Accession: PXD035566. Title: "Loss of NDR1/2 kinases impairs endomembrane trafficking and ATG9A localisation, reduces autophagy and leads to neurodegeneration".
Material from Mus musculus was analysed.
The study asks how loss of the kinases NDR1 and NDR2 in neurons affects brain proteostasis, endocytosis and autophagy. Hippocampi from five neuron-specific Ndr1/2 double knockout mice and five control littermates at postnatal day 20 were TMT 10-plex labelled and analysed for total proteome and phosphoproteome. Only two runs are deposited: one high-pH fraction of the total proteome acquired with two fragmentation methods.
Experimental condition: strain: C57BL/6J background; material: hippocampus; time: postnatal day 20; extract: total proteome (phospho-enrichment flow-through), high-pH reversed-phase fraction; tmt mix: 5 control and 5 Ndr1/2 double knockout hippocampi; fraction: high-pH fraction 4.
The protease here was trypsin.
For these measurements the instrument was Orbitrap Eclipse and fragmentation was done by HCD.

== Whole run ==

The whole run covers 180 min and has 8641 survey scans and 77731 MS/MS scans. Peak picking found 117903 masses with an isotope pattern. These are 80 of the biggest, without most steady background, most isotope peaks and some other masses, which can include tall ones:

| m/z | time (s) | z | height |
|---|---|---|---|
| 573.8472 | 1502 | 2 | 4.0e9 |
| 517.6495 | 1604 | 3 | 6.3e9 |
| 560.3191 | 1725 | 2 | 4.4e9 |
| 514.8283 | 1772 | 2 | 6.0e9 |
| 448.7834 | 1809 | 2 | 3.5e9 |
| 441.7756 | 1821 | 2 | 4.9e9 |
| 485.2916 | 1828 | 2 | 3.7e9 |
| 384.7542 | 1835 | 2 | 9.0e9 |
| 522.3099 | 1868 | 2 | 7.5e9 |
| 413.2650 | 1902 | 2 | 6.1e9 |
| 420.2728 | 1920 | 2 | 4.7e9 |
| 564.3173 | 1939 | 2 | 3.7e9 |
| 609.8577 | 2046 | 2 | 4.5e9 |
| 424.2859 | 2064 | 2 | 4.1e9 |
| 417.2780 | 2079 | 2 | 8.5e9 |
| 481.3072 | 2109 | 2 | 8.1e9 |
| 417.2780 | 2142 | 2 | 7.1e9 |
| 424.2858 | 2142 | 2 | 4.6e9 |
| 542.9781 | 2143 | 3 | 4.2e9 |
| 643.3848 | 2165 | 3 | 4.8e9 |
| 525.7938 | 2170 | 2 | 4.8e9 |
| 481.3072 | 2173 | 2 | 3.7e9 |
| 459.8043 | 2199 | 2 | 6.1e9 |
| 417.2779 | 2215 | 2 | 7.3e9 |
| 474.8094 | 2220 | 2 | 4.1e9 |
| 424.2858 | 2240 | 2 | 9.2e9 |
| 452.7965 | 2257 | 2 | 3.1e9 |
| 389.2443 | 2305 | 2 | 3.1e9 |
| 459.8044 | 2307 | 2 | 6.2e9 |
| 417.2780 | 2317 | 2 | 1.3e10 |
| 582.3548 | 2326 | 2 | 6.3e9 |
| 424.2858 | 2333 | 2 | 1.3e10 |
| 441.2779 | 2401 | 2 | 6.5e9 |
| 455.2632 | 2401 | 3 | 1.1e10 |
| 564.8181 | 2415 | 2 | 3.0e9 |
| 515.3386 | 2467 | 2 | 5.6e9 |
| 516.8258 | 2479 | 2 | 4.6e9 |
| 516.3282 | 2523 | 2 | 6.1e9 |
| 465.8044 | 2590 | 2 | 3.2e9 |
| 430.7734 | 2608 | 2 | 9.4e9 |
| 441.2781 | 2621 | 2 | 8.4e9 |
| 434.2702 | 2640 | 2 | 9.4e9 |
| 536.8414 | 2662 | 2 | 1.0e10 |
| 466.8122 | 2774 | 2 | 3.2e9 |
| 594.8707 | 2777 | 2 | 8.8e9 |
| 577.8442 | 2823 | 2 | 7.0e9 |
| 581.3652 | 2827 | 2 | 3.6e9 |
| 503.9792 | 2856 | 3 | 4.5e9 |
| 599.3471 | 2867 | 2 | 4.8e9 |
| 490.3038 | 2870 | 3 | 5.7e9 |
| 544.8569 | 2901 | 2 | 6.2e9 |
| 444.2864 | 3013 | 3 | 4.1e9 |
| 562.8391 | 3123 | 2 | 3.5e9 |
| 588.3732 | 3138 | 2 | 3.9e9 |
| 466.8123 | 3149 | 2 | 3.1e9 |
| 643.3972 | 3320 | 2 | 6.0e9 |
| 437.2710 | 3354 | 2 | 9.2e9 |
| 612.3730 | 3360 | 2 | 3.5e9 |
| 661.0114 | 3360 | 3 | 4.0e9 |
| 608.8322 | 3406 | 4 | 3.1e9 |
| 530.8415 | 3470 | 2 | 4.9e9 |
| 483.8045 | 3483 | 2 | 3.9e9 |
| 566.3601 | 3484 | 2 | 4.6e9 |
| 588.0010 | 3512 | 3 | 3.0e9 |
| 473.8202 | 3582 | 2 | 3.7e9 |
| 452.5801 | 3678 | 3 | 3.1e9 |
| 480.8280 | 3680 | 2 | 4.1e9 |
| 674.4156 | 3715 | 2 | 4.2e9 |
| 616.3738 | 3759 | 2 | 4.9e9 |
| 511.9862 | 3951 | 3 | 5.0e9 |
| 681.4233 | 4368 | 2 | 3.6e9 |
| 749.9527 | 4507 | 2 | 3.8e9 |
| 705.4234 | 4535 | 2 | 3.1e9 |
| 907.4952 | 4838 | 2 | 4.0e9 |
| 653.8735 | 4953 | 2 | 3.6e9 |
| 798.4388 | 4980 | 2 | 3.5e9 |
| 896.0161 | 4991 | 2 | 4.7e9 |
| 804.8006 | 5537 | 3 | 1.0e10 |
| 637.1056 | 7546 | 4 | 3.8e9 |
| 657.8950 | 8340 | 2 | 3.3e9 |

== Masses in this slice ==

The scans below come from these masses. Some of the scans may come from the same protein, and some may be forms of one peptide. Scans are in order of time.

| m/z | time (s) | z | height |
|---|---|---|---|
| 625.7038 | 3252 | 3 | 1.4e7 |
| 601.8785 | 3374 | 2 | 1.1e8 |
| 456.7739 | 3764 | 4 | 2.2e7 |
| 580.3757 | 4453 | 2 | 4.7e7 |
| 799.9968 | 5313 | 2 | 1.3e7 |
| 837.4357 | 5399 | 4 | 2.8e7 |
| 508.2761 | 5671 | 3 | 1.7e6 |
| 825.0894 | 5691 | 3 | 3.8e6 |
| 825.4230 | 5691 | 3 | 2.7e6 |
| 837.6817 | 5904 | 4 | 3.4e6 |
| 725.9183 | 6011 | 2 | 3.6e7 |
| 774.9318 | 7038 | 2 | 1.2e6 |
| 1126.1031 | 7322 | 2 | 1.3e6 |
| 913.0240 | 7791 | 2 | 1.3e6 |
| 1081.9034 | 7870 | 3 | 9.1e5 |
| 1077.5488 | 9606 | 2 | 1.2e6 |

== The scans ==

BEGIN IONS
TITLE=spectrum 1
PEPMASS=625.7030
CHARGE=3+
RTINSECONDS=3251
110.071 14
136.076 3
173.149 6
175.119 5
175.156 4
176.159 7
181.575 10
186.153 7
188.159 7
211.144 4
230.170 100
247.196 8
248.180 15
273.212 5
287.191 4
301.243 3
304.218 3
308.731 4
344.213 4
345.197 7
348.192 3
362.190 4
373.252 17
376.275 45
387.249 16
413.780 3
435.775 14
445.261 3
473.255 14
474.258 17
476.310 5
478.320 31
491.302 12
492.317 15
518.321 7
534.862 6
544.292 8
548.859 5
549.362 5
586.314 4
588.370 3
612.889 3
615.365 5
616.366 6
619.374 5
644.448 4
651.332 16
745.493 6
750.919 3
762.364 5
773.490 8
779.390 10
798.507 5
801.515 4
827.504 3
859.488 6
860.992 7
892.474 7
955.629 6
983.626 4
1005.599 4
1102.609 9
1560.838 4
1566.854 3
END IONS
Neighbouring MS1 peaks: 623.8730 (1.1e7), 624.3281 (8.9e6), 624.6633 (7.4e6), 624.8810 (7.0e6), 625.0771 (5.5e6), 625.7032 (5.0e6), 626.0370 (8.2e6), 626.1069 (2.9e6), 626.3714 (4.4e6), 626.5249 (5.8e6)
Leading candidate: [+229.1629]-GK[+229.1629]EPLLQC[+57.0215]DK[+229.1629]
Reliability: near certain, 99%
Source protein: Voltage-dependent calcium channel subunit alpha-2/delta-3 (Cacna2d3, Q9Z1L5)
Identified fragments: {"376.28": "y1", "491.30": "y2", "651.33": "y3", "779.39": "y4", "892.47": "y5", "1102.61": "y7", "287.19": "b1", "644.45": "b2", "773.49": "b3", "387.25": "b3^2+", "435.78": "b4^2+", "983.63": "b5", "492.32": "b5^2+", "548.86": "b6^2+", "612.89": "b7^2+", "762.36": "y4-17", "745.49": "a3", "955.63": "a5", "230.17": "intact tag", "549.36": "b6^2+ M+1"}

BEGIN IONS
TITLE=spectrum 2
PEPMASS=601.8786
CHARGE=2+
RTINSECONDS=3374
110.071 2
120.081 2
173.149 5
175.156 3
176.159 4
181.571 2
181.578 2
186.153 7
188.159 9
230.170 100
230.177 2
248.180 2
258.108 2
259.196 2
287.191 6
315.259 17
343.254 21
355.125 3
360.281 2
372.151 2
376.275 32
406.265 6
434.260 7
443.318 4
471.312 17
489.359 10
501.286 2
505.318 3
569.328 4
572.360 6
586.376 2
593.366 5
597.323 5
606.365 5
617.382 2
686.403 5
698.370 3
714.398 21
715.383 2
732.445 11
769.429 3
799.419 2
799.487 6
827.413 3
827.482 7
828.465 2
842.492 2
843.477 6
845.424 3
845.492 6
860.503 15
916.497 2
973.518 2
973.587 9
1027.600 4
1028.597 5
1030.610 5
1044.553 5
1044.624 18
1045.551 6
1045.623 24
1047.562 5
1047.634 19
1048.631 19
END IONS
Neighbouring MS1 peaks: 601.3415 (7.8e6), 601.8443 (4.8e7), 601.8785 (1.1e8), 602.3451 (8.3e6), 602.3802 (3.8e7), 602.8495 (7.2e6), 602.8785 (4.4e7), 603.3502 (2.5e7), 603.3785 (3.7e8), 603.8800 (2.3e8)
Leading candidate: no confident match

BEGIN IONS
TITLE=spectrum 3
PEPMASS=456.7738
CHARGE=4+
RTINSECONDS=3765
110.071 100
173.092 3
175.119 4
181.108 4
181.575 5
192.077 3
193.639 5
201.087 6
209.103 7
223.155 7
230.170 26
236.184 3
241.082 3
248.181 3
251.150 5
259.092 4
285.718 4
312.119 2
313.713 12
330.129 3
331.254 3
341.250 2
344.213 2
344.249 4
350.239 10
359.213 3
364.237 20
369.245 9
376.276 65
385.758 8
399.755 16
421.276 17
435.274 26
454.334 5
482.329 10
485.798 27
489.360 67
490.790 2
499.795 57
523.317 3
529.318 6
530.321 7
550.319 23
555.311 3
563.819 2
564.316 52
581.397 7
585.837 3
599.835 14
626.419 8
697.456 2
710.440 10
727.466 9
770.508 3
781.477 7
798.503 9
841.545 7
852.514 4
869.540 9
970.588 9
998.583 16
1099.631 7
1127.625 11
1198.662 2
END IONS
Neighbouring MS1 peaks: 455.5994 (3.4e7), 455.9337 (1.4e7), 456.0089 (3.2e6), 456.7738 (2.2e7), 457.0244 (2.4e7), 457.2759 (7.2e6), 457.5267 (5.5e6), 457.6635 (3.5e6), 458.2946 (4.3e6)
Leading candidate: [+229.1629]-RLVEAAEEAHLK[+229.1629]
Reliability: near certain, 99%
Source protein: Voltage-dependent calcium channel subunit alpha-2/delta-3 (Cacna2d3, Q9Z1L5)
Identified fragments: {"376.28": "y1", "489.36": "y2", "626.42": "y3", "313.71": "y3^2+", "697.46": "y4", "193.64": "b1^2+", "727.47": "b4", "364.24": "b4^2+", "798.50": "b5", "399.76": "b5^2+", "869.54": "b6", "435.27": "b6^2+", "998.58": "b7", "499.80": "b7^2+", "1127.63": "b8", "564.32": "b8^2+", "1198.66": "b9", "599.84": "b9^2+", "482.33": "b2-17", "581.40": "b3-17", "710.44": "b4-17", "781.48": "b5-17", "852.51": "b6-17", "490.79": "b7-18^2+", "555.31": "b8-18^2+", "770.51": "a5", "841.55": "a6", "970.59": "a7", "1099.63": "a8", "173.09": "int EA-28", "181.11": "int AH-28", "201.09": "int EA", "209.10": "int AH", "223.16": "int HL-28", "241.08": "int EE-18", "251.15": "int HL", "259.09": "int EE", "312.12": "int AEE-18", "330.13": "int AEE", "110.07": "H immonium", "230.17": "intact tag"}

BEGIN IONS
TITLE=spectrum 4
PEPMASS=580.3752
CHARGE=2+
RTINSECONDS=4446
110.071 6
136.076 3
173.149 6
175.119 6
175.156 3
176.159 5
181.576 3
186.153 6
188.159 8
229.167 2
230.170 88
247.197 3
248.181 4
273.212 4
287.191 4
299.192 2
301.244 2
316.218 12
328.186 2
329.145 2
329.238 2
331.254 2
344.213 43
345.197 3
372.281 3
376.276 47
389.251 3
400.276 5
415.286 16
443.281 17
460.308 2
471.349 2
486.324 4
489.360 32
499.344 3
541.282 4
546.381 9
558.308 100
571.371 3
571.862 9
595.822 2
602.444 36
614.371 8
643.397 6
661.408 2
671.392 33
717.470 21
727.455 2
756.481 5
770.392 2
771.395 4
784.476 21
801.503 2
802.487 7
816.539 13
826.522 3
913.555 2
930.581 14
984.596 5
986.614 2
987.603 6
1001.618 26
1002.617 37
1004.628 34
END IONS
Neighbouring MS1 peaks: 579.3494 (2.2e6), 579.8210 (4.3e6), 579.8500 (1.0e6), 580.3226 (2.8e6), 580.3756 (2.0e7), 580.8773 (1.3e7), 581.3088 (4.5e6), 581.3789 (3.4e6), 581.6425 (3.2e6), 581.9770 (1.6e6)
Leading candidate: [+229.1629]-GGVDILK[+229.1629]
Reliability: near certain, 99%
Source protein: Teashirt homolog 1 (Tshz1, Q5DTH5)
Identified fragments: {"376.28": "y1", "489.36": "y2", "602.44": "y3", "717.47": "y4", "816.54": "y5", "287.19": "b1", "344.21": "b2", "443.28": "b3", "558.31": "b4", "671.39": "b5", "784.48": "b6", "471.35": "y2-18", "316.22": "a2", "415.29": "a3", "643.40": "a5", "756.48": "a6", "571.37": "parent-18^2+", "571.86": "parent-17^2+", "328.19": "int VDI", "230.17": "intact tag"}

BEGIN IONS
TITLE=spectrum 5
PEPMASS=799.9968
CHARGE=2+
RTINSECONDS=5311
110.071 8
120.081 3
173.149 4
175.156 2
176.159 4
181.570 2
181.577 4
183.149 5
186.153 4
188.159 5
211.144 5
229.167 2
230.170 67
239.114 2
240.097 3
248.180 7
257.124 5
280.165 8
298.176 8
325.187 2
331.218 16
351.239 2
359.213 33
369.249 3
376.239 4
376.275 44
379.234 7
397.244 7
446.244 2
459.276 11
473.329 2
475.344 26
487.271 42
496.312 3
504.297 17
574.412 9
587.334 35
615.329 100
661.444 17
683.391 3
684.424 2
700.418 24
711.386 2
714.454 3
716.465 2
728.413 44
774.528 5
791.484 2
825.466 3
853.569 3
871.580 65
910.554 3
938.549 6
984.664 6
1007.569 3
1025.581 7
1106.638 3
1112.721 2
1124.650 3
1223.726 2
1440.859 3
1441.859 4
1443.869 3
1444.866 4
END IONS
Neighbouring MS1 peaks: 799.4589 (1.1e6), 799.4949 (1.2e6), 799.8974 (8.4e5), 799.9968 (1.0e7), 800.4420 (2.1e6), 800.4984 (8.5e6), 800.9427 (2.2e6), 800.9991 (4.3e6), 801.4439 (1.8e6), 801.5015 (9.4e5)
Leading candidate: [+229.1629]-EQQIPLSVVK[+229.1629]
Reliability: near certain, 99%
Source protein: Voltage-dependent calcium channel subunit alpha-2/delta-3 (Cacna2d3, Q9Z1L5)
Identified fragments: {"376.28": "y1", "475.34": "y2", "574.41": "y3", "661.44": "y4", "774.53": "y5", "871.58": "y6", "984.66": "y7", "1112.72": "y8", "359.21": "b1", "487.27": "b2", "615.33": "b3", "728.41": "b4", "825.47": "b5", "938.55": "b6", "1025.58": "b7", "1124.65": "b8", "1223.73": "b9", "853.57": "y6-18", "711.39": "b4-17", "1007.57": "b7-18", "1106.64": "b8-18", "331.22": "a1", "459.28": "a2", "587.33": "a3", "700.42": "a4", "910.55": "a6", "791.48": "parent-17^2+", "183.15": "int IP-28", "211.14": "int IP", "257.12": "int QQ", "280.17": "int PLS-18", "298.18": "int PLS", "397.24": "int PLSV", "496.31": "int PLSVV", "230.17": "intact tag"}

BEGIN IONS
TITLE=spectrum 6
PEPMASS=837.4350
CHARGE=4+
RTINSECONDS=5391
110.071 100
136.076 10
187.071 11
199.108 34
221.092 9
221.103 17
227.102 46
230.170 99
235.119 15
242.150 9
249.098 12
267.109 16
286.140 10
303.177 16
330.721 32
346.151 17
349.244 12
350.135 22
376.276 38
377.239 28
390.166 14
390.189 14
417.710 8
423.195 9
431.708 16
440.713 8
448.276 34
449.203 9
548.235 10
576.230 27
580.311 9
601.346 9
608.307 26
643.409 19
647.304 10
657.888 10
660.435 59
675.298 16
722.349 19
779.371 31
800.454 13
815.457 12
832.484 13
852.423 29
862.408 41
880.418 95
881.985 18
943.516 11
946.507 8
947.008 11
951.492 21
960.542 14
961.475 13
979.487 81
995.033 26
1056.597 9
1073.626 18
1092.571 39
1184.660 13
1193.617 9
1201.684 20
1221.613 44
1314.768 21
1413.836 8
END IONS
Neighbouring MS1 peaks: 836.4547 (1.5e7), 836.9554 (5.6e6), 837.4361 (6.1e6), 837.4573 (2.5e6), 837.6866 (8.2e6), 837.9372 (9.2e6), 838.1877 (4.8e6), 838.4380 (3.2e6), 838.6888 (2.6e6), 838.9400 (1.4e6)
Leading candidate: [+229.1629]-FAC[+57.0215]NGTVIEHPEYGEVIQLQGDQRK[+229.1629]
Reliability: near certain, 99%
Source protein: Eukaryotic translation initiation factor 1b (Eif1b, Q9CXU9) (or a close relative)
Identified fragments: {"376.28": "y1", "660.44": "y3", "330.72": "y3^2+", "832.48": "y5", "960.54": "y6", "1073.63": "y7", "1201.68": "y8", "601.35": "y8^2+", "1314.77": "y9", "657.89": "y9^2+", "1413.84": "y10", "800.45": "y12^2+", "881.99": "y13^2+", "946.51": "y14^2+", "995.03": "y15^2+", "377.24": "b1", "448.28": "b2", "608.31": "b3", "722.35": "b4", "779.37": "b5", "880.42": "b6", "979.49": "b7", "1092.57": "b8", "1221.61": "b9", "643.41": "y3-17", "815.46": "y5-17", "943.52": "y6-17", "1056.60": "y7-17", "1184.66": "y8-17", "862.41": "b6-18", "961.48": "b7-18", "349.24": "a1", "580.31": "a3", "852.42": "a6", "951.49": "a7", "1193.62": "a9", "187.07": "int GE", "199.11": "int PE-28", "221.09": "int YG", "227.10": "int PE", "235.12": "int HP", "242.15": "int IQ", "249.10": "int EH-18", "267.11": "int EH", "286.14": "int GEV", "350.14": "int EYG", "390.17": "int PEY", "449.20": "int YGEV", "576.23": "int PEYGE", "675.30": "int PEYGEV", "110.07": "H immonium", "136.08": "Y immonium", "230.17": "intact tag", "947.01": "y14^2+ M+1"}

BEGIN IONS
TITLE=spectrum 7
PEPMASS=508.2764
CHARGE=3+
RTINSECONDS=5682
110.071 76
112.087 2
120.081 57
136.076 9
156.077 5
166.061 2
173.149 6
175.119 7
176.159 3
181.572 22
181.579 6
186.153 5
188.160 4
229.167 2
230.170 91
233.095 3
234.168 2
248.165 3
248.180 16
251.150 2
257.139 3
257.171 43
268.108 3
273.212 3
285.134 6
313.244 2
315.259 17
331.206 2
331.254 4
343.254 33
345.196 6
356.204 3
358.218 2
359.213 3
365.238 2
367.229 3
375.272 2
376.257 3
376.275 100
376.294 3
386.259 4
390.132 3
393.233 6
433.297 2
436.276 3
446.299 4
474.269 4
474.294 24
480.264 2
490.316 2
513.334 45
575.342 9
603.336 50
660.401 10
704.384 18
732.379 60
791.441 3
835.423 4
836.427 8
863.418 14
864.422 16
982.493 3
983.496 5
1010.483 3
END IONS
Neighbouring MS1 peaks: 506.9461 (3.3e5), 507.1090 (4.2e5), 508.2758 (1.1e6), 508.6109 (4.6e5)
Leading candidate: [+229.1629]-IMEEMFHK[+229.1629]
Reliability: near certain, 99%
Source protein: Voltage-dependent calcium channel subunit alpha-2/delta-3 (Cacna2d3, Q9Z1L5)
Identified fragments: {"376.28": "y1", "513.33": "y2", "257.17": "y2^2+", "660.40": "y3", "791.44": "y4", "343.25": "b1", "474.29": "b2", "603.34": "b3", "732.38": "b4", "863.42": "b5", "1010.48": "b6", "315.26": "a1", "446.30": "a2", "575.34": "a3", "704.38": "a4", "835.42": "a5", "982.49": "a6", "257.14": "int FH-28", "285.13": "int FH", "390.13": "int MEE", "110.07": "H immonium", "120.08": "F immonium", "230.17": "intact tag"}

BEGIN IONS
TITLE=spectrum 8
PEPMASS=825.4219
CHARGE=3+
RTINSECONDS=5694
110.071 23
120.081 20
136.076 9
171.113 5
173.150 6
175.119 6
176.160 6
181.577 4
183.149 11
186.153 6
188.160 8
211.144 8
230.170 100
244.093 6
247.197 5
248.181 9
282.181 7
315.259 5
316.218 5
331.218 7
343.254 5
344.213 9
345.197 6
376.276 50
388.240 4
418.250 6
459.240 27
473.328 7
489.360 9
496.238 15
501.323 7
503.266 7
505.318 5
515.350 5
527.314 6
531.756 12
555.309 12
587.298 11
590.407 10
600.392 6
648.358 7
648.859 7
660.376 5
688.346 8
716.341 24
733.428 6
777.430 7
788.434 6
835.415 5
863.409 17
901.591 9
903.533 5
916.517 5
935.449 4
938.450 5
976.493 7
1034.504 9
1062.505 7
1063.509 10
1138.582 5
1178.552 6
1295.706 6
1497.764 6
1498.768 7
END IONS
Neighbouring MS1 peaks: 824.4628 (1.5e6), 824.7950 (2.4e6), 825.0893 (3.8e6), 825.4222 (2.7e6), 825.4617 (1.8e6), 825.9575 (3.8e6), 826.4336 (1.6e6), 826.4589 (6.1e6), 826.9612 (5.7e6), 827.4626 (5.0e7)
Leading candidate: [+229.1629]-NDQEFISDSFQQC[+57.0215]LRK[+229.1629] with an M+1 precursor
Reliability: near certain, 99%
Source protein: Activating signal cointegrator 1 (Trip4, Q9QXN3)
Identified fragments: {"376.28": "y1", "1295.71": "y8", "648.36": "y8^2+", "1497.76": "y10", "344.21": "b1", "459.24": "b2", "587.30": "b3", "716.34": "b4", "863.41": "b5", "976.49": "b6", "1178.55": "b8", "515.35": "y2-17", "916.52": "y5-17", "316.22": "a1", "688.35": "a4", "835.42": "a5", "120.08": "F immonium", "230.17": "intact tag", "648.86": "y8^2+ M+1", "1498.77": "y10 M+1"}

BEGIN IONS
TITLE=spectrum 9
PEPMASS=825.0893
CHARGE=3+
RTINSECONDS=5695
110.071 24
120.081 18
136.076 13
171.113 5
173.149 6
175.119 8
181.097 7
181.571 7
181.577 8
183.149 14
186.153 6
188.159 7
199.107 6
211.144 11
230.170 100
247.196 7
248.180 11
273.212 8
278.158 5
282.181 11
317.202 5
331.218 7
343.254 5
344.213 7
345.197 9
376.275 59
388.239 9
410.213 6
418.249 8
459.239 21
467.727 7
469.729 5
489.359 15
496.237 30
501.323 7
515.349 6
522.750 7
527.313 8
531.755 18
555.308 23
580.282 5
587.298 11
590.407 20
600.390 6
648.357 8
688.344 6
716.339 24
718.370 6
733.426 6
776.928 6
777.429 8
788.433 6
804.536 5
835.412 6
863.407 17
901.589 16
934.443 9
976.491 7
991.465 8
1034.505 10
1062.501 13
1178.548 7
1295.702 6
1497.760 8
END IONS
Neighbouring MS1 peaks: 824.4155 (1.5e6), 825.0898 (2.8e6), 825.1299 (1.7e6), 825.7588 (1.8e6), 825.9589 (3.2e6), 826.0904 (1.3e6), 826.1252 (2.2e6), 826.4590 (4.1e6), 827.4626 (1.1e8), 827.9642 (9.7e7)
Leading candidate: [+229.1629]-NDQEFISDSFQQC[+57.0215]LRK[+229.1629]
Reliability: near certain, 99%
Source protein: Activating signal cointegrator 1 (Trip4, Q9QXN3)
Identified fragments: {"376.28": "y1", "1295.70": "y8", "648.36": "y8^2+", "1497.76": "y10", "344.21": "b1", "459.24": "b2", "587.30": "b3", "716.34": "b4", "863.41": "b5", "976.49": "b6", "1178.55": "b8", "515.35": "y2-17", "688.34": "a4", "835.41": "a5", "120.08": "F immonium", "230.17": "intact tag"}

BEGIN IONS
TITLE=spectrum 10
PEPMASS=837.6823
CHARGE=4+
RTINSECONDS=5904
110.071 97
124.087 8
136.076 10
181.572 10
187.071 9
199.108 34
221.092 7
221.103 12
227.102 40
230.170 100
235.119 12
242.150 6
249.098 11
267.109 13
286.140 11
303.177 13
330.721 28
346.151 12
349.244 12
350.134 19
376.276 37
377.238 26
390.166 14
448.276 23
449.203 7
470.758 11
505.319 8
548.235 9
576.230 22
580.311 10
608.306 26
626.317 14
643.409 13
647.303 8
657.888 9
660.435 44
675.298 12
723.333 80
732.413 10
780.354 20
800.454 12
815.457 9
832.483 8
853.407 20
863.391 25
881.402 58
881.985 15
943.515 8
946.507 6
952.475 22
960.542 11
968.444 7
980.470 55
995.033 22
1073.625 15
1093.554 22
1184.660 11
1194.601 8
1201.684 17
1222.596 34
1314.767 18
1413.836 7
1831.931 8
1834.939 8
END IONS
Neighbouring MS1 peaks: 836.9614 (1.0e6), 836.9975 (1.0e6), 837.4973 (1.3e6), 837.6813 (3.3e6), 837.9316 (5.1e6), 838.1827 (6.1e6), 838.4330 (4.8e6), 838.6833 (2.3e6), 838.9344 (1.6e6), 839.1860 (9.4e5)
Relative to scan 6, the neutral mass is about 0.99 Da heavier. The peaks in common include scan 6's y8, y9, y9^2+, y10, y12^2+, y13^2+, y14^2+ and y15^2+. Moved by the same mass: scan 6's b4 to 723.33, b5 to 780.35, b6 to 881.40, b7 to 980.47, b8 to 1093.55.
Leading candidate: [+229.1629]-FAC[+57.0215]N[+0.9840]GTVIEHPEYGEVIQLQGDQRK[+229.1629]
Reliability: near certain, 99%
Source protein: Eukaryotic translation initiation factor 1b (Eif1b, Q9CXU9) (or a close relative)
Identified fragments: {"376.28": "y1", "660.44": "y3", "330.72": "y3^2+", "832.48": "y5", "960.54": "y6", "1073.63": "y7", "1201.68": "y8", "1314.77": "y9", "657.89": "y9^2+", "1413.84": "y10", "800.45": "y12^2+", "881.99": "y13^2+", "946.51": "y14^2+", "995.03": "y15^2+", "377.24": "b1", "448.28": "b2", "608.31": "b3", "723.33": "b4", "780.35": "b5", "881.40": "b6", "980.47": "b7", "1093.55": "b8", "1222.60": "b9", "643.41": "y3-17", "815.46": "y5-17", "943.52": "y6-17", "1184.66": "y8-17", "863.39": "b6-18", "349.24": "a1", "580.31": "a3", "853.41": "a6", "952.48": "a7", "1194.60": "a9", "187.07": "int GE", "199.11": "int PE-28", "221.09": "int YG", "227.10": "int PE", "235.12": "int HP", "242.15": "int IQ", "249.10": "int EH-18", "267.11": "int EH", "286.14": "int GEV", "350.13": "int EYG", "390.17": "int PEY", "449.20": "int YGEV", "576.23": "int PEYGE", "675.30": "int PEYGEV", "110.07": "H immonium", "136.08": "Y immonium", "230.17": "intact tag"}

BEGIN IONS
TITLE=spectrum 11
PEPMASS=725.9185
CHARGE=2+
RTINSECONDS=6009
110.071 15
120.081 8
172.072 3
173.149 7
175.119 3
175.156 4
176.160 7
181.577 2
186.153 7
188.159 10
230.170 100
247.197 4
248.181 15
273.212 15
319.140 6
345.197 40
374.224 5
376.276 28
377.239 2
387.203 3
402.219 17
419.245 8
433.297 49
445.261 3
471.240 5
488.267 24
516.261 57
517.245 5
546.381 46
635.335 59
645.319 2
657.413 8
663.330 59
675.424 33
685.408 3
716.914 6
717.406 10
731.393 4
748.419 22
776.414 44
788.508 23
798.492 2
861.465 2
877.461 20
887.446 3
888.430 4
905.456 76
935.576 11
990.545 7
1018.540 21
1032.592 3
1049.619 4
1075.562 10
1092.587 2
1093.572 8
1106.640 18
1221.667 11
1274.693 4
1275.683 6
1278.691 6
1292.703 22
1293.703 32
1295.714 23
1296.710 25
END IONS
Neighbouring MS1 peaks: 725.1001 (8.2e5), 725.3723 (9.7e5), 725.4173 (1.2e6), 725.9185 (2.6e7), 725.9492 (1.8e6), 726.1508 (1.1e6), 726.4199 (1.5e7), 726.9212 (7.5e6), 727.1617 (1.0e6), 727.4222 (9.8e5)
Leading candidate: [+229.1629]-DGNFLELGK[+229.1629]
Reliability: near certain, 99%
Source protein: Voltage-dependent calcium channel subunit alpha-2/delta-3 (Cacna2d3, Q9Z1L5)
Identified fragments: {"376.28": "y1", "433.30": "y2", "546.38": "y3", "675.42": "y4", "788.51": "y5", "935.58": "y6", "1049.62": "y7", "1106.64": "y8", "345.20": "b1", "402.22": "b2", "516.26": "b3", "663.33": "b4", "776.41": "b5", "905.46": "b6", "1018.54": "b7", "1075.56": "b8", "657.41": "y4-18", "1032.59": "y7-17", "645.32": "b4-18", "887.45": "b6-18", "888.43": "b6-17", "374.22": "a2", "488.27": "a3", "635.34": "a4", "748.42": "a5", "877.46": "a6", "990.55": "a7", "716.91": "parent-18^2+", "717.41": "parent-17^2+", "172.07": "int GN", "319.14": "int GNF", "120.08": "F immonium", "230.17": "intact tag"}

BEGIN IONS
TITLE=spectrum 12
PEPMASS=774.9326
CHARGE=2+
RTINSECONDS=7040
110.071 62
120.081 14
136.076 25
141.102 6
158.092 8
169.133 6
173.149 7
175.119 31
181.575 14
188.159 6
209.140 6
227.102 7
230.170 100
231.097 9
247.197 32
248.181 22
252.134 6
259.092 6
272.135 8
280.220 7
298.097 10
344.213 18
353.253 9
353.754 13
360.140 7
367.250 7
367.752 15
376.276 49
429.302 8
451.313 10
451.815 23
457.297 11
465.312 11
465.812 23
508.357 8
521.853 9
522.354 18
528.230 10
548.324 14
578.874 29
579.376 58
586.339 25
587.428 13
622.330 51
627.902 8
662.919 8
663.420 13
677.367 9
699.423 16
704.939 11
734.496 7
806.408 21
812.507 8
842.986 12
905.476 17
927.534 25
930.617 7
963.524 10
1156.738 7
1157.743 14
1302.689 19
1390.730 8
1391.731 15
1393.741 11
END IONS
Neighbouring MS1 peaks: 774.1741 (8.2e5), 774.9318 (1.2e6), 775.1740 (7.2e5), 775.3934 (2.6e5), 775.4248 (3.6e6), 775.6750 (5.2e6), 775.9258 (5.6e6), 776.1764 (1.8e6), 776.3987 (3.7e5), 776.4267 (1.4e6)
Leading candidate: [+229.1629]-NLELLDLGYNR
Reliability: near certain, 99%
Source protein: Leucine-rich repeat transmembrane neuronal protein 3 (Lrrtm3, Q8BZ81)
Identified fragments: {"175.12": "y1", "622.33": "y5", "963.52": "y8", "344.21": "b1", "457.30": "b2", "586.34": "b3", "699.42": "b4", "812.51": "b5", "927.53": "b6", "158.09": "y1-17", "272.14": "y2-17", "429.30": "a2", "136.08": "Y immonium", "230.17": "intact tag"}
Apparently also in the isolation window: [+229.1629]-K[+229.1629]FPVLNPATEEVIC[+57.0215]HVEEGDK[+229.1629]/4 at m/z 775.42, with y1 376.28, y3 548.32, y4 677.37, b2 734.50, y5 806.41, y6 905.48, b4 930.62, b6 1157.74

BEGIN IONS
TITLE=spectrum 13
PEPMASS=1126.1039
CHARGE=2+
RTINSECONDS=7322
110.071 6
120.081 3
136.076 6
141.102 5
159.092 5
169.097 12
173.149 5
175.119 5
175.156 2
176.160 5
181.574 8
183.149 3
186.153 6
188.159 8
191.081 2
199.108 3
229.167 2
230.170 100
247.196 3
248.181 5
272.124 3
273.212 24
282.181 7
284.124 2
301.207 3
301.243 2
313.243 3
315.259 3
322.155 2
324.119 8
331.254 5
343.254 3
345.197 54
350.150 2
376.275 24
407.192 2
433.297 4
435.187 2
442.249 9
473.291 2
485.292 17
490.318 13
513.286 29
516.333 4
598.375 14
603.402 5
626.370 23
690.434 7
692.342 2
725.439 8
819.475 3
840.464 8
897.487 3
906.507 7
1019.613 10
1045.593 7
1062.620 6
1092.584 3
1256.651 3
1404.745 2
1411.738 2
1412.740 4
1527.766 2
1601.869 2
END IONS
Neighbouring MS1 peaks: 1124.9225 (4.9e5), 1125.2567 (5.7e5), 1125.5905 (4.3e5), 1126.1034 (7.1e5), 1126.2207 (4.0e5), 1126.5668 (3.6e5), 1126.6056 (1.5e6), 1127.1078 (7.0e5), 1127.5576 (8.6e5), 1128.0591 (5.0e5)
Leading candidate: [+229.1629]-DPAIVN[+0.9840]GVYWSESLNK[+229.1629]
Reliability: near certain, 99%
Source protein: Voltage-dependent calcium channel subunit alpha-2/delta-3 (Cacna2d3, Q9Z1L5)
Identified fragments: {"376.28": "y1", "490.32": "y2", "603.40": "y3", "690.43": "y4", "819.48": "y5", "906.51": "y6", "1092.58": "y7", "1411.74": "y10", "345.20": "b1", "442.25": "b2", "513.29": "b3", "626.37": "b4", "725.44": "b5", "840.46": "b6", "897.49": "b7", "473.29": "y2-17", "485.29": "a3", "598.38": "a4", "141.10": "int PA-28", "169.10": "int PA", "272.12": "int VN[+0.9840]G", "282.18": "int PAI", "322.16": "int YW-28", "350.15": "int YW", "435.19": "int N[+0.9840]GVY", "136.08": "Y immonium", "159.09": "W immonium", "230.17": "intact tag"}

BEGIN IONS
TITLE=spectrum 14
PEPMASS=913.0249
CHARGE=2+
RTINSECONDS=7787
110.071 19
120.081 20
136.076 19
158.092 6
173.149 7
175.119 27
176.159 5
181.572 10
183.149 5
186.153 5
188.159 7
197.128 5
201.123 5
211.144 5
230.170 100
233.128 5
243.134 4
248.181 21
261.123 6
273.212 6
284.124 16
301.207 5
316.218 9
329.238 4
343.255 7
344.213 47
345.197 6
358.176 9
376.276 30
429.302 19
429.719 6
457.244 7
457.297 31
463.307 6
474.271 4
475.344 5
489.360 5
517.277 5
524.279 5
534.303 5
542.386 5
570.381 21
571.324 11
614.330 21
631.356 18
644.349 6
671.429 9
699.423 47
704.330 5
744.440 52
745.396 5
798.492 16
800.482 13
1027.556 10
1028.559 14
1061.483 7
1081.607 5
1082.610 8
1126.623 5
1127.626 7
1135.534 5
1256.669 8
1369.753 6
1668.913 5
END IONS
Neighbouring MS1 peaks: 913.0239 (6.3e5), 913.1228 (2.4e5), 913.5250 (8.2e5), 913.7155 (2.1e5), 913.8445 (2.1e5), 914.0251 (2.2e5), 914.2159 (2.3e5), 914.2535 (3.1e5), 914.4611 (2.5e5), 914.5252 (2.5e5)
Leading candidate: [+229.1629]-NLLEVPADLPPYVR
Reliability: near certain, 99%
Source protein: Trophoblast glycoprotein (Tpbg, Q9Z0L0)
Identified fragments: {"175.12": "y1", "534.30": "y4", "631.36": "y5", "744.44": "y6", "1027.56": "y9", "1126.62": "y10", "344.21": "b1", "457.30": "b2", "570.38": "b3", "699.42": "b4", "798.49": "b5", "1081.61": "b8", "158.09": "y1-17", "517.28": "y4-17", "614.33": "y5-17", "457.24": "y8-17^2+", "316.22": "a1", "429.30": "a2", "542.39": "a3", "671.43": "a4", "183.15": "int LP-28", "197.13": "int VP", "211.14": "int LP", "233.13": "int PY-28", "243.13": "int LE", "261.12": "int PY", "284.12": "int PAD", "358.18": "int PPY", "136.08": "Y immonium", "230.17": "intact tag", "1127.63": "y10 M+1"}

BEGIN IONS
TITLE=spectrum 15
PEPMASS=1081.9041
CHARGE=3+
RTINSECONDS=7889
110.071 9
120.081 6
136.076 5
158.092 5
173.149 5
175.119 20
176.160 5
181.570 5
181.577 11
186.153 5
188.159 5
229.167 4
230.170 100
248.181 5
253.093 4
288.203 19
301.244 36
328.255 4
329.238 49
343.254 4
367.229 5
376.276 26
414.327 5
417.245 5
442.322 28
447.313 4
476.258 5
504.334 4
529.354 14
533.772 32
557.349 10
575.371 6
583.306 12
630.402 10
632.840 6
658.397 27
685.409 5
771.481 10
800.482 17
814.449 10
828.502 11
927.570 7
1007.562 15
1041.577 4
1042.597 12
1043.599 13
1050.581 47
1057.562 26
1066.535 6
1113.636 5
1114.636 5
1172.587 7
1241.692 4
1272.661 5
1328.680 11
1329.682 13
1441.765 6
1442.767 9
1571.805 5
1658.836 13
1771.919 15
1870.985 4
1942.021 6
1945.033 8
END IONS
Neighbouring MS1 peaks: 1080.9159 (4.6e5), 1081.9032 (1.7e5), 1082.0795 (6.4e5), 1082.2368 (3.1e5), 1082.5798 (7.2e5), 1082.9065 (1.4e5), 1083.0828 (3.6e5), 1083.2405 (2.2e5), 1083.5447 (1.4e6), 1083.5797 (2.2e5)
Leading candidate: [+229.1629]-VIDQEHDVVWTEAYIDSTLPQAQK[+229.1629]
Reliability: near certain, 99%
Source protein: Voltage-dependent calcium channel subunit alpha-2/delta-3 (Cacna2d3, Q9Z1L5)
Identified fragments: {"376.28": "y1", "504.33": "y2", "575.37": "y3", "800.48": "y5", "329.24": "b1", "442.32": "b2", "557.35": "b3", "685.41": "b4", "814.45": "b5", "476.26": "b6^2+", "1066.54": "b7", "533.77": "b7^2+", "583.31": "b8^2+", "632.84": "b9^2+", "301.24": "a1", "414.33": "a2", "529.35": "a3", "110.07": "H immonium", "136.08": "Y immonium", "230.17": "intact tag"}
Apparently also in the isolation window: [+229.1629]-VLSELGVDAQSLSAM[+15.9949]EIR/2 at m/z 1082.08, with y1 175.12, y2 288.20, y3 417.25, b4 658.40, b5 771.48, b6 828.50, b7 927.57, b8 1042.60, b9 1113.64, b10 1241.69

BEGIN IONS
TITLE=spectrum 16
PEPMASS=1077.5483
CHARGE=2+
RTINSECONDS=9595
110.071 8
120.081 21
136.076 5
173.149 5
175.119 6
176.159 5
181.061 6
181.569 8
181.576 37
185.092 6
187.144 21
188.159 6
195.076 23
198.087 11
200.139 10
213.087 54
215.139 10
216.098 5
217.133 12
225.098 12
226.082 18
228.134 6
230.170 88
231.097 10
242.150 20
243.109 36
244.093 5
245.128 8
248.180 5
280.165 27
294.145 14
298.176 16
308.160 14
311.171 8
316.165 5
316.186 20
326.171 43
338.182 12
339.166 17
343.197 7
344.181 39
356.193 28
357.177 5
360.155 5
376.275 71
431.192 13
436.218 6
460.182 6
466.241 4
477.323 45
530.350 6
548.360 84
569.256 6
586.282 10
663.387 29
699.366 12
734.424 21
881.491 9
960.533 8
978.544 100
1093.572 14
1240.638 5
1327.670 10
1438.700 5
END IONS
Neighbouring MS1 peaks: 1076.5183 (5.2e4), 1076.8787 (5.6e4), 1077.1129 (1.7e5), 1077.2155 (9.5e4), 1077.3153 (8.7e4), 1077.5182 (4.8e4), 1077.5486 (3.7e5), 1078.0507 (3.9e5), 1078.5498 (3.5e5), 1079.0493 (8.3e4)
Leading candidate: [+42.0106]-STIQNLQSFDPFADATK[+229.1629]
Reliability: near certain, 99%
Source protein: Eukaryotic translation initiation factor 1b (Eif1b, Q9CXU9)
Identified fragments: {"376.28": "y1", "477.32": "y2", "548.36": "y3", "663.39": "y4", "734.42": "y5", "881.49": "y6", "978.54": "y7", "1093.57": "y8", "1240.64": "y9", "1327.67": "y10", "231.10": "b2", "344.18": "b3", "586.28": "b5", "699.37": "b6", "530.35": "y3-18", "960.53": "y7-18", "1438.70": "y11-17", "213.09": "b2-18", "326.17": "b3-18", "569.26": "b5-17", "316.19": "a3", "187.14": "int TI-28", "198.09": "int QS-18", "200.14": "int NL-28", "215.14": "int TI", "216.10": "int QS", "217.13": "int PF-28", "228.13": "int NL", "242.15": "int IQ", "243.11": "int QN", "245.13": "int PF", "316.17": "int PFA", "343.20": "int TIQ", "356.19": "int IQN", "360.16": "int FDP", "431.19": "int DPFA", "120.08": "F immonium", "230.17": "intact tag"}

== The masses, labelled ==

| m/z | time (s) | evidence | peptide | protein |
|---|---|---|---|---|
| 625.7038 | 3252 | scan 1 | [+229.1629]-GK[+229.1629]EPLLQC[+57.0215]DK[+229.1629] | Cacna2d3 |
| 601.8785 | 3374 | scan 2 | no label | - |
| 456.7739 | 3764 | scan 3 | [+229.1629]-RLVEAAEEAHLK[+229.1629] | Cacna2d3 |
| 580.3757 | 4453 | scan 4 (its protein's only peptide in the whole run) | [+229.1629]-GGVDILK[+229.1629] | Tshz1 (rests on one peptide) |
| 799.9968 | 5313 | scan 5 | [+229.1629]-EQQIPLSVVK[+229.1629] | Cacna2d3 |
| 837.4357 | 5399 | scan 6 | [+229.1629]-FAC[+57.0215]NGTVIEHPEYGEVIQLQGDQRK[+229.1629] | Eif1b (or a close relative) |
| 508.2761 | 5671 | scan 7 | [+229.1629]-IMEEMFHK[+229.1629] | Cacna2d3 |
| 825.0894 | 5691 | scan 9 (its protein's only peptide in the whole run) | [+229.1629]-NDQEFISDSFQQC[+57.0215]LRK[+229.1629] | Trip4 (rests on one peptide) |
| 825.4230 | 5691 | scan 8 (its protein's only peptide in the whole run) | [+229.1629]-NDQEFISDSFQQC[+57.0215]LRK[+229.1629] with an M+1 precursor | Trip4 (rests on one peptide) |
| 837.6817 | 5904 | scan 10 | [+229.1629]-FAC[+57.0215]N[+0.9840]GTVIEHPEYGEVIQLQGDQRK[+229.1629] | Eif1b (or a close relative) |
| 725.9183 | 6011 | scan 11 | [+229.1629]-DGNFLELGK[+229.1629] | Cacna2d3 |
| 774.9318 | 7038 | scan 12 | [+229.1629]-NLELLDLGYNR | Lrrtm3 |
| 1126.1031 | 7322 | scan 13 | [+229.1629]-DPAIVN[+0.9840]GVYWSESLNK[+229.1629] | Cacna2d3 |
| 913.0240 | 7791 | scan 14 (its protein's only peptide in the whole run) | [+229.1629]-NLLEVPADLPPYVR | Tpbg (rests on one peptide) |
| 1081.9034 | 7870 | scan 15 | [+229.1629]-VIDQEHDVVWTEAYIDSTLPQAQK[+229.1629] | Cacna2d3 |
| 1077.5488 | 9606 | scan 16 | [+42.0106]-STIQNLQSFDPFADATK[+229.1629] | Eif1b |

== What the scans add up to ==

- Scans 1, 3, 5, 7, 11, 13 and 15: 7 peptides of Voltage-dependent calcium channel subunit alpha-2/delta-3 (Cacna2d3, Q9Z1L5). These scans cover residues 34-43, 94-101, 108-119, 142-150, 182-197, 443-466 and 679-688 of its 1091 residues.
- Scans 6, 10 and 16: 2 peptides of Eukaryotic translation initiation factor 1b (Eif1b, Q9CXU9). These scans cover residues 2-18 and 67-91 of its 113 residues. 1 of the peptides could also come from a close relative.